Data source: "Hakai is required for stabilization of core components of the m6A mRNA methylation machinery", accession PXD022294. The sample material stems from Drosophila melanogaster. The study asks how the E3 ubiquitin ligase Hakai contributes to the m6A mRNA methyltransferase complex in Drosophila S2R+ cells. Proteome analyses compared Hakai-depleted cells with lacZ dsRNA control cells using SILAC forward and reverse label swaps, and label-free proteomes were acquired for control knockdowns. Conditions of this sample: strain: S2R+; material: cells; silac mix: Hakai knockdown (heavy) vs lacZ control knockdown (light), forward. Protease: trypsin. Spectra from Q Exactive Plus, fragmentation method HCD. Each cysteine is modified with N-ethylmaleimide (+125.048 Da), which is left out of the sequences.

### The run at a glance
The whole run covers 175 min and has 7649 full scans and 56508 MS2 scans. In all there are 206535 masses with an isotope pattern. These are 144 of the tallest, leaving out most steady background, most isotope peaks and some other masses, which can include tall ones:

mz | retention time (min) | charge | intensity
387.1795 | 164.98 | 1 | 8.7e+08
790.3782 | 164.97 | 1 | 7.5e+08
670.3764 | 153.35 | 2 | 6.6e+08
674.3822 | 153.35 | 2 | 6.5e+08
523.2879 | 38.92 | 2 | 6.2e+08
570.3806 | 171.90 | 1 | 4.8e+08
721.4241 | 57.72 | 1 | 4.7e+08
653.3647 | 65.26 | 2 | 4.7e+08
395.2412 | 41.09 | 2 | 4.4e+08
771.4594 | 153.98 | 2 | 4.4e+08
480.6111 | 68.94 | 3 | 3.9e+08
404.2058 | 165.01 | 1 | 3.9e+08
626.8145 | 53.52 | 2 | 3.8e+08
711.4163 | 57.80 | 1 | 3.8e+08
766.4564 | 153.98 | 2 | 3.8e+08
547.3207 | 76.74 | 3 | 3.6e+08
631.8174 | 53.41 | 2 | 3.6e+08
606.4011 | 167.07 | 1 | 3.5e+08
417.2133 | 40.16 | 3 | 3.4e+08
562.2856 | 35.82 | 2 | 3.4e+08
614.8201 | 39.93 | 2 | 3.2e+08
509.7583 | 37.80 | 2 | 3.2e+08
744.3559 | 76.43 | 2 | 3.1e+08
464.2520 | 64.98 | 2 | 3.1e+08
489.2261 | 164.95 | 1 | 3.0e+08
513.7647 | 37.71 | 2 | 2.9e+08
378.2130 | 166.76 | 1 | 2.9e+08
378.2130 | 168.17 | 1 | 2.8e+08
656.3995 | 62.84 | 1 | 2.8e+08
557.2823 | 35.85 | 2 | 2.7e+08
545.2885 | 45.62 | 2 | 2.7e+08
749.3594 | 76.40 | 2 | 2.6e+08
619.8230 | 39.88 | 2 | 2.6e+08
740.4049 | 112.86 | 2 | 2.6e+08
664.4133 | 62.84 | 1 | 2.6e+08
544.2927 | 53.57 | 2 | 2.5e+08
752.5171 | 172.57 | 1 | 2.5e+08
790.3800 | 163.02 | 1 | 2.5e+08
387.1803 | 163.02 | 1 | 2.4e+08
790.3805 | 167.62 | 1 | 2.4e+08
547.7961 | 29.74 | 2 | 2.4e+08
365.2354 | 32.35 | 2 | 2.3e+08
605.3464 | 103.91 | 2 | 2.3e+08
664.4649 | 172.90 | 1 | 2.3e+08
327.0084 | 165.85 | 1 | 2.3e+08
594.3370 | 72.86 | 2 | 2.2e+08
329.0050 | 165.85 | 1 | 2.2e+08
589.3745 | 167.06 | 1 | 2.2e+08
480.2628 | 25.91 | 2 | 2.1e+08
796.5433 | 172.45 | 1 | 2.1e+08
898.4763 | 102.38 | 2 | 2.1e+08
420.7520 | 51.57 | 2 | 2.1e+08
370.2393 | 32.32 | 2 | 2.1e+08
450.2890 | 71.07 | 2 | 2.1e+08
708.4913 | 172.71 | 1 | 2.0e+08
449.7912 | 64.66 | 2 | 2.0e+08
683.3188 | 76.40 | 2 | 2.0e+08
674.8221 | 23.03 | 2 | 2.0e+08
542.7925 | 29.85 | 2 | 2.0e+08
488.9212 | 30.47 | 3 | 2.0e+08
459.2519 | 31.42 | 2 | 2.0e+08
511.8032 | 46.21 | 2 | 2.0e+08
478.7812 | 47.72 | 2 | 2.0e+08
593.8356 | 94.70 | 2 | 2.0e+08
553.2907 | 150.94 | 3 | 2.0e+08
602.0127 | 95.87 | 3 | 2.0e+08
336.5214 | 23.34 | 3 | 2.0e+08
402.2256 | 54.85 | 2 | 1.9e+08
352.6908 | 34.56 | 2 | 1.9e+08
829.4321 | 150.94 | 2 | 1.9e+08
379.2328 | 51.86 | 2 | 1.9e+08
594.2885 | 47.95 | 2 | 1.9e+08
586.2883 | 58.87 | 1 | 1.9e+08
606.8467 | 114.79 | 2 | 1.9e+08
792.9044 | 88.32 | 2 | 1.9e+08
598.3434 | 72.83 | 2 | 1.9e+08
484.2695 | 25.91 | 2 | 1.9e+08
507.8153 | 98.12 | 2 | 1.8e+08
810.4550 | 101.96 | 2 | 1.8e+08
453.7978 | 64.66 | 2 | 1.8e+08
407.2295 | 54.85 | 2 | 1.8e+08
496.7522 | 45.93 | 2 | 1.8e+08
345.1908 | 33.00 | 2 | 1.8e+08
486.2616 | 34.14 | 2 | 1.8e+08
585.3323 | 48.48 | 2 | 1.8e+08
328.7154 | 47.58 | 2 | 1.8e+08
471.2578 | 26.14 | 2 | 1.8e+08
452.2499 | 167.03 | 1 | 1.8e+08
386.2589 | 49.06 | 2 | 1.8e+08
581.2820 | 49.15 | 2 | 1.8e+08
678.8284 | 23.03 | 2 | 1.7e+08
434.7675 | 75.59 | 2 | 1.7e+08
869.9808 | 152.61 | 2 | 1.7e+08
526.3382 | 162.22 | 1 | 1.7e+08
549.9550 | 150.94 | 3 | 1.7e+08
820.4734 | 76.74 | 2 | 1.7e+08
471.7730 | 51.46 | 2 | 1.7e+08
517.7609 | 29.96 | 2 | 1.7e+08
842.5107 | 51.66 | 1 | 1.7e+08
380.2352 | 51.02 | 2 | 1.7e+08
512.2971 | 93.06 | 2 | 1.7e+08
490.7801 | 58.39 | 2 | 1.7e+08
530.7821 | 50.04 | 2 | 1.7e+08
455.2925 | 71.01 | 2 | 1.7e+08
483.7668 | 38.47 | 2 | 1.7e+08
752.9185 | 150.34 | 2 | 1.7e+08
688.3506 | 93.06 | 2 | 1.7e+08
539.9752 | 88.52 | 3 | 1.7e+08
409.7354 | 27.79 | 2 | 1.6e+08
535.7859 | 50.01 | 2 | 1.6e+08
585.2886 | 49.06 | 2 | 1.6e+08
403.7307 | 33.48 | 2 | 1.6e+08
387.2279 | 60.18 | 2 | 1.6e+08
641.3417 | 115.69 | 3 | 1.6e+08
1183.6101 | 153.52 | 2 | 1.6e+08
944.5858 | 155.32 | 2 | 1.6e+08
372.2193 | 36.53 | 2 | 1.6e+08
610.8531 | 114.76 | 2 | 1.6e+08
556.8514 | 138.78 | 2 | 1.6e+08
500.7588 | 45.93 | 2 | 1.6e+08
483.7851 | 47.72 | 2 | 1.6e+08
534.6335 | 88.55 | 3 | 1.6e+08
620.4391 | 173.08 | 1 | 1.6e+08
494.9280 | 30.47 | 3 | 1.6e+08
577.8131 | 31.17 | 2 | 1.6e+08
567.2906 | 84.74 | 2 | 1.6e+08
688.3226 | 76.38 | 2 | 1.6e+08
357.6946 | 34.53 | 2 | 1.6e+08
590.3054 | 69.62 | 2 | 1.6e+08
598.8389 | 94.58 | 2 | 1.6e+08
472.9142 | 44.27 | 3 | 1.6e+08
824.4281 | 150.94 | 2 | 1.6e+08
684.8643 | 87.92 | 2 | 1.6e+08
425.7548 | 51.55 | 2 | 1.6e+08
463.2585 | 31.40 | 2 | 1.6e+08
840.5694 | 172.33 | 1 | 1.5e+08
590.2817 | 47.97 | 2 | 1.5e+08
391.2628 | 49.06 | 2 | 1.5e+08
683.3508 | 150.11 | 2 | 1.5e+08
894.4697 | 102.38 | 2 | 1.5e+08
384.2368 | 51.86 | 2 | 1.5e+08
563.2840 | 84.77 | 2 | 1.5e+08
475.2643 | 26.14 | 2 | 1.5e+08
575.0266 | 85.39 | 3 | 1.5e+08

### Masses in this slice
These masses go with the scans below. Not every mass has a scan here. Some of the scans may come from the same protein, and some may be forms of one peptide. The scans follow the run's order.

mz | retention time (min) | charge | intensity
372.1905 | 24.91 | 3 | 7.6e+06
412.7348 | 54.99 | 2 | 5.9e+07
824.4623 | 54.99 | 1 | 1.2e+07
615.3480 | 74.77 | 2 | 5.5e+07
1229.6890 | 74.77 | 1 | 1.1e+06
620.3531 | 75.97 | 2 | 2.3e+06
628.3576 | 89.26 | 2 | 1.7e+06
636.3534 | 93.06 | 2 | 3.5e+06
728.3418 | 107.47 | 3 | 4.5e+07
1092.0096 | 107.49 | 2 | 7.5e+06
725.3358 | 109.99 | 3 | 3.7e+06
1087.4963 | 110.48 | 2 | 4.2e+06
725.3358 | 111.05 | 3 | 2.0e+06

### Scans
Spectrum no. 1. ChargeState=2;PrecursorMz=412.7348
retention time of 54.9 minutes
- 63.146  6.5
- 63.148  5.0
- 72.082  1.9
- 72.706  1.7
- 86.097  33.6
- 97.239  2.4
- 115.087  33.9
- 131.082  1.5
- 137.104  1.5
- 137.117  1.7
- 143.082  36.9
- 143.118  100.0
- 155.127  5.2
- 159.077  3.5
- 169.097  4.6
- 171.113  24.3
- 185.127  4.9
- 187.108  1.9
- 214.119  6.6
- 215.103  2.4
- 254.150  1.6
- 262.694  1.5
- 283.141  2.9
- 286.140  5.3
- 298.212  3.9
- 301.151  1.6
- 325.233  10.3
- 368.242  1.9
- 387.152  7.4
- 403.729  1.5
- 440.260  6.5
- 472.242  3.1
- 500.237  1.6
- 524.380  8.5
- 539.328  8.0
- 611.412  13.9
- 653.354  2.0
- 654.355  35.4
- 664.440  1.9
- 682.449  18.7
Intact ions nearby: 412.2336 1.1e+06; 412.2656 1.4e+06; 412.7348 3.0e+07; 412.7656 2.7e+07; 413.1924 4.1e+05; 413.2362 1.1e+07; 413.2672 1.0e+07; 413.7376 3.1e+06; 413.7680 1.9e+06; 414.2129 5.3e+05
Peaks accounted for: 155.13 y1+, 325.23 y3+, 440.26 y4+, 539.33 y5+, 654.36 y6+, 171.11 b2+, 286.14 b3+, 500.24 b5+, 137.12 y1-H2O+, 143.12 a2+, 472.24 a5+, 403.73 precursor-H2O++, 187.11 DV-CO internal, 215.10 DV internal, 387.15 DVDG internal, 72.08 V immonium, 86.10 L/I immonium
Matches:
1) GLDVDGIK(+8)	99%
Source protein: ATP-dependent RNA helicase p62 (Rm62, P19109)

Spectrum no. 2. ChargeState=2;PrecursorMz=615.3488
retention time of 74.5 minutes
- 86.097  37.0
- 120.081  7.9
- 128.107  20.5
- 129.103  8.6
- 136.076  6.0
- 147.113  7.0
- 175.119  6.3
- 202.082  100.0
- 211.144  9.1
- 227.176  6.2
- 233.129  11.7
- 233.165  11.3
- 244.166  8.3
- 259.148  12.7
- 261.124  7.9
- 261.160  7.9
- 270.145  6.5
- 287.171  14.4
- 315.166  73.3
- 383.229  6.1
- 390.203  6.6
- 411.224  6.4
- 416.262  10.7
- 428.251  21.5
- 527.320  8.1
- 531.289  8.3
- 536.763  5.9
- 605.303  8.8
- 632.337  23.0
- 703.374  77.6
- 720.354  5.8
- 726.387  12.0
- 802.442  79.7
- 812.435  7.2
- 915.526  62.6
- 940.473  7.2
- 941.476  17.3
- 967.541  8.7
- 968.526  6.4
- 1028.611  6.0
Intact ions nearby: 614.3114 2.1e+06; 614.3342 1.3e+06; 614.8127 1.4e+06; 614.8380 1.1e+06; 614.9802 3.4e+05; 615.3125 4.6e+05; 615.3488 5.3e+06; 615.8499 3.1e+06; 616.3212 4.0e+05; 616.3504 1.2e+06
Peaks accounted for: 175.12 y1+, 416.26 y4+, 531.29 y5+, 632.34 y6+, 703.37 y7+, 802.44 y8+, 915.53 y9+, 1028.61 y10+, 202.08 b2+, 315.17 b3+, 428.25 b4+, 527.32 b5+, 411.22 b4-NH3+, 287.17 a3+, 227.18 IL internal, 86.10 L/I immonium
Matches:
1) SNILVATDVAAR	99%
Source protein: ATP-dependent RNA helicase p62 (Rm62, P19109)

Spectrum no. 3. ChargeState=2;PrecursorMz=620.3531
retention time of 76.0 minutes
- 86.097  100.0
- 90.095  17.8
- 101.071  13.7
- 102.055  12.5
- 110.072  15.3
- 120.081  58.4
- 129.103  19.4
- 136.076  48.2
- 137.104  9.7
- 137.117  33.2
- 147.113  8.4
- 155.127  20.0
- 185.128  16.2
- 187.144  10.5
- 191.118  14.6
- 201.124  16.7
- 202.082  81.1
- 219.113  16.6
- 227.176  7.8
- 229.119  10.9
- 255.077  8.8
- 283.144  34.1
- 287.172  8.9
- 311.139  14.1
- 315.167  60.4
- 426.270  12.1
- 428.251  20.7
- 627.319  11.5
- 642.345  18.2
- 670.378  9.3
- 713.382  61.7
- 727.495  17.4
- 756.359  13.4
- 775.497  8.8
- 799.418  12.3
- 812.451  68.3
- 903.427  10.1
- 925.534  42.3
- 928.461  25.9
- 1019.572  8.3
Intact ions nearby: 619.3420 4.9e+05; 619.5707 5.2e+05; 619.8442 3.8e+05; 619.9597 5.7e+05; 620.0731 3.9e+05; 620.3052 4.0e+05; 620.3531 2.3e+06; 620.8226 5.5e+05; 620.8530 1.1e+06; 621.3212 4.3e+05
Against scan 2, the neutral mass is about 10.01 Da heavier. Recurring here: that scan's b2+, b3+ and b4+. Shifted by that mass: that scan's y1+ to 185.13, y4+ to 426.27, y6+ to 642.35, y7+ to 713.38, y8+ to 812.45.
Peaks accounted for: 185.13 y1+, 426.27 y4+, 642.35 y6+, 713.38 y7+, 812.45 y8+, 925.53 y9+, 202.08 b2+, 315.17 b3+, 428.25 b4+, 287.17 a3+, 227.18 IL internal, 86.10 L/I immonium
Matches:
1) SNILVATDVAAR(+10)	99%
Source protein: ATP-dependent RNA helicase p62 (Rm62, P19109)

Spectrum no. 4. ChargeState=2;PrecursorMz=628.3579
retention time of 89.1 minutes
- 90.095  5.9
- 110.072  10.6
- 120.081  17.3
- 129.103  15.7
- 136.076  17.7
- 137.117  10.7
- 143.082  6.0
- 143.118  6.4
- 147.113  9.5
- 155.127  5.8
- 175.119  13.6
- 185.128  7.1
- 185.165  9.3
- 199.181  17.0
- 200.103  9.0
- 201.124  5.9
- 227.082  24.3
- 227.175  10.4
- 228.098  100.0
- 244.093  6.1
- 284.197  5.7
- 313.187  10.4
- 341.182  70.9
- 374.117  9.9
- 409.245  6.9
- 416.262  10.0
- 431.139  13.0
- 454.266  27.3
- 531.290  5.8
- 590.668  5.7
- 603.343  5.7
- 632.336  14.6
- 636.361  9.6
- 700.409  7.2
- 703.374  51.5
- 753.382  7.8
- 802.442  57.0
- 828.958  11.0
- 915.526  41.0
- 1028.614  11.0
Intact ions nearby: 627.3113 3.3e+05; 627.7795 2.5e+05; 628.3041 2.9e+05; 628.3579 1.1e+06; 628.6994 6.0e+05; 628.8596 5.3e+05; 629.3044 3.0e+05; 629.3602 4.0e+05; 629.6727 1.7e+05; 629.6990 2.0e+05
Compared with scan 2, this peptide measures about 26.02 Da heavier. Shared peaks include that scan's y1+, y4+, y5+, y6+, y7+, y8+, y9+ and y10+. Moved by the same mass: scan 2's b2+ to 228.10, b3+ to 341.18, b4+ to 454.27.
Peaks accounted for: 175.12 y1+, 416.26 y4+, 531.29 y5+, 632.34 y6+, 703.37 y7+, 802.44 y8+, 915.53 y9+, 1028.61 y10+, 228.10 b2+, 341.18 b3+, 454.27 b4+, 200.10 a2+, 313.19 a3+, 143.08 AA internal, 199.18 IL-CO internal, 227.18 IL internal, 284.20 LVA internal
Matches:
1) (+26)-SNILVATDVAAR	85%
Source protein: ATP-dependent RNA helicase p62 (Rm62, P19109)

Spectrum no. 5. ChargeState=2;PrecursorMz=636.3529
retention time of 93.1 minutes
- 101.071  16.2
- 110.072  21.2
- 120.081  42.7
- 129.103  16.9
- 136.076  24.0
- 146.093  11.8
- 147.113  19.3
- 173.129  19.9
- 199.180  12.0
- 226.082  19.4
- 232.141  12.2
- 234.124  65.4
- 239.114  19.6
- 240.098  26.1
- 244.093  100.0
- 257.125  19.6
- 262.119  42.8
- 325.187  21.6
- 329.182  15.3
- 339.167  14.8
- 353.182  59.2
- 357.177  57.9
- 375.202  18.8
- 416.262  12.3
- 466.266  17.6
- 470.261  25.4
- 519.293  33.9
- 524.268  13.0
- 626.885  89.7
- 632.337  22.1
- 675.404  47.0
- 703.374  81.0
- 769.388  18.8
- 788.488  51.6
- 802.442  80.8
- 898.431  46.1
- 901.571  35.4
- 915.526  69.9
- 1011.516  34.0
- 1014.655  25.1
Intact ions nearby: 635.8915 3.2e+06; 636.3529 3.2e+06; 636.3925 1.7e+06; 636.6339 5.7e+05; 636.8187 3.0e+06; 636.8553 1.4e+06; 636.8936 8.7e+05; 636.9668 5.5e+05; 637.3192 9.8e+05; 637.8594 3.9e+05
Relative to scan 2, the neutral mass is about 42.01 Da heavier. Shared peaks include that scan's y4+, y6+, y7+, y8+ and y9+. Moved by the same mass: that scan's b2+ to 244.09, b3+ to 357.18, b4+ to 470.26.
Peaks accounted for: 416.26 y4+, 632.34 y6+, 703.37 y7+, 802.44 y8+, 915.53 y9+, 244.09 b2+, 357.18 b3+, 470.26 b4+, 226.08 b2-H2O+, 339.17 b3-H2O+, 329.18 a3+
Matches:
1) (ac)-SNILVATDVAAR	80%
Source protein: ATP-dependent RNA helicase p62 (Rm62, P19109), if the peptide is right

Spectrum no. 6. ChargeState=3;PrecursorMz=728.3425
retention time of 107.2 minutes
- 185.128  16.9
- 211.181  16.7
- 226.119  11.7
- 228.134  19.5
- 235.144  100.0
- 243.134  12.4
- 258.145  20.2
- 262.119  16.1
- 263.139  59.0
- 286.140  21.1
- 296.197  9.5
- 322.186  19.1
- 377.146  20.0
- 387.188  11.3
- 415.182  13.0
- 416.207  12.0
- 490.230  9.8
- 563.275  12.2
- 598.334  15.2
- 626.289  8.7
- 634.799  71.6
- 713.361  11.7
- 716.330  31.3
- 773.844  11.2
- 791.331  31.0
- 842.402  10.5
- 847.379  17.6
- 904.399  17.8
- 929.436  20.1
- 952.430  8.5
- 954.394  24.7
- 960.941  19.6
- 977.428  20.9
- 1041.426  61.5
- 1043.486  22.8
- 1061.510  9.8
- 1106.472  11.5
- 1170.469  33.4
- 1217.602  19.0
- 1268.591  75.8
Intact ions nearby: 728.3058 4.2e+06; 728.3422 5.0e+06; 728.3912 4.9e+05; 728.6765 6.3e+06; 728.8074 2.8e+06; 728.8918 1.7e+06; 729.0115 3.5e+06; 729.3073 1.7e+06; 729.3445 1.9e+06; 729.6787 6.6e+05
Peaks accounted for: 185.13 y1+, 322.19 y2+, 598.33 y4+, 713.36 y5+, 842.40 y6+, 929.44 y7+, 1043.49 y8+, 1268.59 y10+, 634.80 y10++, 716.33 y11++, 773.84 y12++, 847.38 y13++, 904.40 y14++, 960.94 y15++, 263.14 b2+, 626.29 y10-NH3++, 952.43 y15-NH3++, 235.14 a2+, 226.12 PQ internal, 228.13 IN internal, 262.12 NF internal, 377.15 NFD internal, 490.23 INFD internal
Matches:
1) YVINFDYPQNSEDYIHR(+10)	99%
Source protein: ATP-dependent RNA helicase p62 (Rm62, P19109)

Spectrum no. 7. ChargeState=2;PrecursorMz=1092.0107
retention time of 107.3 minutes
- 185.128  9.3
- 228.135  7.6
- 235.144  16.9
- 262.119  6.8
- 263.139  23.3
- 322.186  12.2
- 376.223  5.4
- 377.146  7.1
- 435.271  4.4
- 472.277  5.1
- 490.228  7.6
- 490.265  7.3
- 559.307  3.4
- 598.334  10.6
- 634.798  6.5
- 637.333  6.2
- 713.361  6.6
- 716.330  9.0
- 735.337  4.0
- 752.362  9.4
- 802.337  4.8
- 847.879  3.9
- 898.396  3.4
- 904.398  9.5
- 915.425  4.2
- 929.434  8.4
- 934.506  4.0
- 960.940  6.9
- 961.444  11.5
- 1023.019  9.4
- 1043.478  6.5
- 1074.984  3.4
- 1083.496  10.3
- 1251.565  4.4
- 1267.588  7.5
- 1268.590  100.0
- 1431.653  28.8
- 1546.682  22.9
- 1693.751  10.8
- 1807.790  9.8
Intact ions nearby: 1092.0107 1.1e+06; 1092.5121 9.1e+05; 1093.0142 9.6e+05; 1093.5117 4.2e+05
Same neutral mass as scan 6, in a different charge state and at about the same time. Shared peaks include scan 6's y5+, y7+, y8+, y10+, y10++, y11++, y14++ and y15++.
Peaks accounted for: 185.13 y1+, 322.19 y2+, 435.27 y3+, 598.33 y4+, 713.36 y5+, 929.43 y7+, 1043.48 y8+, 1268.59 y10+, 634.80 y10++, 1431.65 y11+, 716.33 y11++, 1546.68 y12+, 1693.75 y13+, 1807.79 y14+, 904.40 y14++, 960.94 y15++, 263.14 b2+, 376.22 b3+, 490.27 b4+, 637.33 b5+, 752.36 b6+, 915.43 b7+, 1251.57 y10-NH3+, 735.34 b6-NH3+, 898.40 b7-NH3+, 235.14 a2+, 1083.50 precursor-NH3++, 228.14 IN internal, 262.12 NF internal, 377.15 NFD internal, 490.23 INFD internal, 961.44 y15++ iso1
Matches:
1) YVINFDYPQNSEDYIHR(+10)	99%
Source protein: ATP-dependent RNA helicase p62 (Rm62, P19109)

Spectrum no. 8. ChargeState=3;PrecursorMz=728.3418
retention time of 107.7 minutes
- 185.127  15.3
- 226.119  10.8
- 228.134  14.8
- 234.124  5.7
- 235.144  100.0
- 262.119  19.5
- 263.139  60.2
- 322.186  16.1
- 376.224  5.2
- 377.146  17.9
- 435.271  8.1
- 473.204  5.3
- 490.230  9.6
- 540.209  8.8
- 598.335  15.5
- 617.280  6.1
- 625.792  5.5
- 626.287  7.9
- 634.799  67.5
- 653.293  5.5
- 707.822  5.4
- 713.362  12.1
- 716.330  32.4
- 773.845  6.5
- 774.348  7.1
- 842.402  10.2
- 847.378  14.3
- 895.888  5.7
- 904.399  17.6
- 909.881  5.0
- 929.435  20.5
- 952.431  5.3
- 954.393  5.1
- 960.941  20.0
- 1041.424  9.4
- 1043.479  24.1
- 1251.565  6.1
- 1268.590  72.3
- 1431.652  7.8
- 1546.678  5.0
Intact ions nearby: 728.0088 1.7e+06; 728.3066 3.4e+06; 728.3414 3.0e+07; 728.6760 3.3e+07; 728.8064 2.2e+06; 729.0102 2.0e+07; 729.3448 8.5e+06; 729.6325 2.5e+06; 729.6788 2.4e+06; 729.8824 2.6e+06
Same precursor as scan 6 and at about the same time. The peaks in common include scan 6's y8+, y10+, y10++, y11++, y12++, y13++, y14++ and y15++.
Peaks accounted for: 185.13 y1+, 322.19 y2+, 435.27 y3+, 598.34 y4+, 713.36 y5+, 842.40 y6+, 929.44 y7+, 1043.48 y8+, 1268.59 y10+, 634.80 y10++, 1431.65 y11+, 716.33 y11++, 1546.68 y12+, 773.85 y12++, 847.38 y13++, 904.40 y14++, 960.94 y15++, 263.14 b2+, 376.22 b3+, 1251.57 y10-NH3+, 625.79 y10-H2O++, 626.29 y10-NH3++, 707.82 y11-NH3++, 895.89 y14-NH3++, 952.43 y15-NH3++, 235.14 a2+, 226.12 PQ internal, 228.13 IN internal, 234.12 NF-CO internal, 262.12 NF internal, 377.15 NFD internal, 490.23 INFD internal, 540.21 NFDY internal, 774.35 y12++ iso1
Matches:
1) YVINFDYPQNSEDYIHR(+10)	99%
Source protein: ATP-dependent RNA helicase p62 (Rm62, P19109)

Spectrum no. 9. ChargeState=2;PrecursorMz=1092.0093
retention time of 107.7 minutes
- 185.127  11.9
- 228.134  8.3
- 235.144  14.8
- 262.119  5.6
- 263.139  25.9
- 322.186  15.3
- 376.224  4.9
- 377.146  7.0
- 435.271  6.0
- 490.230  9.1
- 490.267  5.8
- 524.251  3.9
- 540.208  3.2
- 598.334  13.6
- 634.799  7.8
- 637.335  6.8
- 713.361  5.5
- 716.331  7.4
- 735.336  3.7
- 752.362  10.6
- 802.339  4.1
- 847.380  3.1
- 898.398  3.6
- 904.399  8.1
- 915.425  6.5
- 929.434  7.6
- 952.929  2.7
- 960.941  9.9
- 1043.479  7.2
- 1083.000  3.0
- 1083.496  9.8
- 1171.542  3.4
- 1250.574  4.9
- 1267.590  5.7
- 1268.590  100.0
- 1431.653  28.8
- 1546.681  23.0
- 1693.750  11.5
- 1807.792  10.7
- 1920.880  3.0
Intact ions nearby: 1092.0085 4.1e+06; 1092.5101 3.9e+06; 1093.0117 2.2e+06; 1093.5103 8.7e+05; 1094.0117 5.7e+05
Same neutral mass as scan 8, at another charge and at about the same time. The peaks in common include scan 8's y10+, y10++, y11+, y11++, y12+, y13++, y14++ and y15++.
Peaks accounted for: 185.13 y1+, 322.19 y2+, 435.27 y3+, 598.33 y4+, 713.36 y5+, 929.43 y7+, 1043.48 y8+, 1171.54 y9+, 1268.59 y10+, 634.80 y10++, 1431.65 y11+, 716.33 y11++, 1546.68 y12+, 1693.75 y13+, 847.38 y13++, 1807.79 y14+, 904.40 y14++, 1920.88 y15+, 960.94 y15++, 263.14 b2+, 376.22 b3+, 490.27 b4+, 637.34 b5+, 752.36 b6+, 915.43 b7+, 1250.57 y10-H2O+, 735.34 b6-NH3+, 898.40 b7-NH3+, 235.14 a2+, 1083.00 precursor-H2O++, 1083.50 precursor-NH3++, 228.13 IN internal, 262.12 NF internal, 377.15 NFD internal, 490.23 INFD internal, 540.21 NFDY internal
Matches:
1) YVINFDYPQNSEDYIHR(+10)	99%
Source protein: ATP-dependent RNA helicase p62 (Rm62, P19109)

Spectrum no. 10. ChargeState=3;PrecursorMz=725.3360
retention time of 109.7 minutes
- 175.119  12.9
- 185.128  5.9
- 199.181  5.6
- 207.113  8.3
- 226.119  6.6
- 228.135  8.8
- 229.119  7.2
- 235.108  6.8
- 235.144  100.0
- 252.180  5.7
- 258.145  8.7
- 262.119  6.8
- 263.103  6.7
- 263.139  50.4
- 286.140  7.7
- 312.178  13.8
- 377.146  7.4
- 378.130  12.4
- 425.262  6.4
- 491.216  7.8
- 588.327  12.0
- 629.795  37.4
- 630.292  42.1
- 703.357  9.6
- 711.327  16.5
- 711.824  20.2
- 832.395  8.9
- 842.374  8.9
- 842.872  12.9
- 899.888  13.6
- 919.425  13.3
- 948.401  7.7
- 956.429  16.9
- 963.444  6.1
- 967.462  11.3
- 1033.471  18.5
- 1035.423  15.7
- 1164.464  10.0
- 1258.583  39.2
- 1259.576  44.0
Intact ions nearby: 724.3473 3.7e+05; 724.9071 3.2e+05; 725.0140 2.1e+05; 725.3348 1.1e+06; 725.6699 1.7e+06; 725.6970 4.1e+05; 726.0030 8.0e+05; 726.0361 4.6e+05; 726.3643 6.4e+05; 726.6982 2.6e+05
Relative to scan 8, the neutral mass is about 9.02 Da lighter. Shared peaks include that scan's b2+. Moved by the same mass, divided by the ion's charge: that scan's y14++ to 899.89, y15++ to 956.43.
Peaks accounted for: 175.12 y1+, 312.18 y2+, 425.26 y3+, 588.33 y4+, 703.36 y5+, 832.40 y6+, 919.43 y7+, 1033.47 y8+, 1258.58 y10+, 629.80 y10++, 711.33 y11++, 842.37 y13++, 899.89 y14++, 956.43 y15++, 263.14 b2+, 235.14 a2+, 226.12 PQ internal, 229.12 IN(deam) internal, 235.11 N(deam)F-CO internal, 263.10 N(deam)F internal, 378.13 N(deam)FD internal, 491.22 IN(deam)FD internal, 630.29 y10++ iso1, 711.82 y11++ iso1, 842.87 y13++ iso1, 1259.58 y10+ iso1
Matches:
1) YVIN(deam)FDYPQNSEDYIHR	90%
2) YVINFDYPQ(deam)NSEDYIHR	5%
Source protein: ATP-dependent RNA helicase p62 (Rm62, P19109)

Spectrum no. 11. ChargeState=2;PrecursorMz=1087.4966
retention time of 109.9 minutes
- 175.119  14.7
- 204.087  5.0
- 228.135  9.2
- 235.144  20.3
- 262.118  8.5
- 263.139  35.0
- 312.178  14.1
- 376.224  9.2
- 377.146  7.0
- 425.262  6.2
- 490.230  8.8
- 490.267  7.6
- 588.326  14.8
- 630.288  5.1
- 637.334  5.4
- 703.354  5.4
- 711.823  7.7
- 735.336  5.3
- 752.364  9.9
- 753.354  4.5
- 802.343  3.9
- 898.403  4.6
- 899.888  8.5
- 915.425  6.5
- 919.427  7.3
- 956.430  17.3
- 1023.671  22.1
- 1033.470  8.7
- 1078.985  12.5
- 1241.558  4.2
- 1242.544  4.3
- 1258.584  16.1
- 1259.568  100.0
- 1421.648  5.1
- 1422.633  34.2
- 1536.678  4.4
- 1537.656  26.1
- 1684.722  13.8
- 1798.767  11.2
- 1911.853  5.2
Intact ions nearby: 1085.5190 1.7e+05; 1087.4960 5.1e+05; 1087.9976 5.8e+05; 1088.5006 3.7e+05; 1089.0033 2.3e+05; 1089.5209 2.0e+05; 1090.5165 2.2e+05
The same neutral mass as scan 10, in a different charge state and at about the same time. A modification may sit on another residue here, which would move the fragments between the two sites. The peaks in common include scan 10's y2+, y3+, y4+, y5+, y7+, y8+, y14++ and y15++.
Peaks accounted for: 175.12 y1+, 312.18 y2+, 425.26 y3+, 588.33 y4+, 703.35 y5+, 919.43 y7+, 1033.47 y8+, 1259.57 y10+, 630.29 y10++, 1422.63 y11+, 711.82 y11++, 1537.66 y12+, 1684.72 y13+, 1798.77 y14+, 899.89 y14++, 1911.85 y15+, 956.43 y15++, 263.14 b2+, 376.22 b3+, 490.27 b4+, 637.33 b5+, 752.36 b6+, 915.43 b7+, 1241.56 y10-H2O+, 1242.54 y10-NH3+, 735.34 b6-NH3+, 898.40 b7-NH3+, 235.14 a2+, 1078.99 precursor-NH3++, 228.14 IN internal, 262.12 NF internal, 377.15 NFD internal, 490.23 INFD internal
Matches:
1) YVINFDYPQ(deam)NSEDYIHR	95%
Source protein: ATP-dependent RNA helicase p62 (Rm62, P19109)

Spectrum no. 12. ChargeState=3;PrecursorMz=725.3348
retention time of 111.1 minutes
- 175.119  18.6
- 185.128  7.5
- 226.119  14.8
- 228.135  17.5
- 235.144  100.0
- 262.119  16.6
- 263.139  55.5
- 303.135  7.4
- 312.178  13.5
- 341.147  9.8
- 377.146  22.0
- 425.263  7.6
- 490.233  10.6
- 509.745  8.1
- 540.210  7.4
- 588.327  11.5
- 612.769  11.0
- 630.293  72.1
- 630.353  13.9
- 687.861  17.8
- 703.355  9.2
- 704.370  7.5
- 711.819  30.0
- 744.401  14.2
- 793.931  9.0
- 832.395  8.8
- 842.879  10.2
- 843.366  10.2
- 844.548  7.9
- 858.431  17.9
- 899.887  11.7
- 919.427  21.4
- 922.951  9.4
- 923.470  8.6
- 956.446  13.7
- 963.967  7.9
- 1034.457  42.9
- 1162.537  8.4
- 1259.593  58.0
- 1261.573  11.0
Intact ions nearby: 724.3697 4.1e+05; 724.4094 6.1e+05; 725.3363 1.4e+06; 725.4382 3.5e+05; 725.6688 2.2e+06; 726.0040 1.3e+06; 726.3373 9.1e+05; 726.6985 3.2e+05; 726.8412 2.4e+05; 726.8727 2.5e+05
The same precursor as scan 10. A modification may sit on another residue here, which would move the fragments between the two sites. Shared peaks include scan 10's y1+, y2+, y3+, y4+, y5+, y6+, y7+ and y14++.
Peaks accounted for: 175.12 y1+, 312.18 y2+, 425.26 y3+, 588.33 y4+, 703.36 y5+, 832.40 y6+, 919.43 y7+, 1034.46 y8+, 630.29 y10++, 711.82 y11++, 899.89 y14++, 263.14 b2+, 235.14 a2+, 226.12 PQ internal, 228.14 IN internal, 262.12 NF internal, 341.15 PQN(deam) internal, 377.15 NFD internal, 490.23 INFD internal, 540.21 NFDY internal
Matches:
1) YVINFDYPQN(deam)SEDYIHR	95%
Source protein: ATP-dependent RNA helicase p62 (Rm62, P19109)

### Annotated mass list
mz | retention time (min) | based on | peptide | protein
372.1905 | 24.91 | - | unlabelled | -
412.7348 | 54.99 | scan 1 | GLDVDGIK(+8) | Rm62
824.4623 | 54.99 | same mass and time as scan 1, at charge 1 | GLDVDGIK(+8) | Rm62
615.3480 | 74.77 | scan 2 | SNILVATDVAAR | Rm62
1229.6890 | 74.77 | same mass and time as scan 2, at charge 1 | SNILVATDVAAR | Rm62
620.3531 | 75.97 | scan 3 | SNILVATDVAAR(+10) | Rm62
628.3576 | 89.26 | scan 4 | (+26)-SNILVATDVAAR | Rm62
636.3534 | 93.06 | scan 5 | (ac)-SNILVATDVAAR (uncertain) | Rm62, if the peptide is right
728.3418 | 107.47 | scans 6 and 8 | YVINFDYPQNSEDYIHR(+10) | Rm62
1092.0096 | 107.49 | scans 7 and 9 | YVINFDYPQNSEDYIHR(+10) | Rm62
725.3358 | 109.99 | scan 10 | YVIN(deam)FDYPQNSEDYIHR (site uncertain) | Rm62
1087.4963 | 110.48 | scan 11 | YVINFDYPQ(deam)NSEDYIHR | Rm62
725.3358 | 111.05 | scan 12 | YVINFDYPQN(deam)SEDYIHR | Rm62

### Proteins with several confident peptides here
- Scans 1, 2, 3, 4, 6, 7, 8, 9, 10, 11 and 12: 3 peptides of ATP-dependent RNA helicase p62 (Rm62, P19109). These scans cover residues 581-617 of its 719 residues. Scan 5 may belong here too.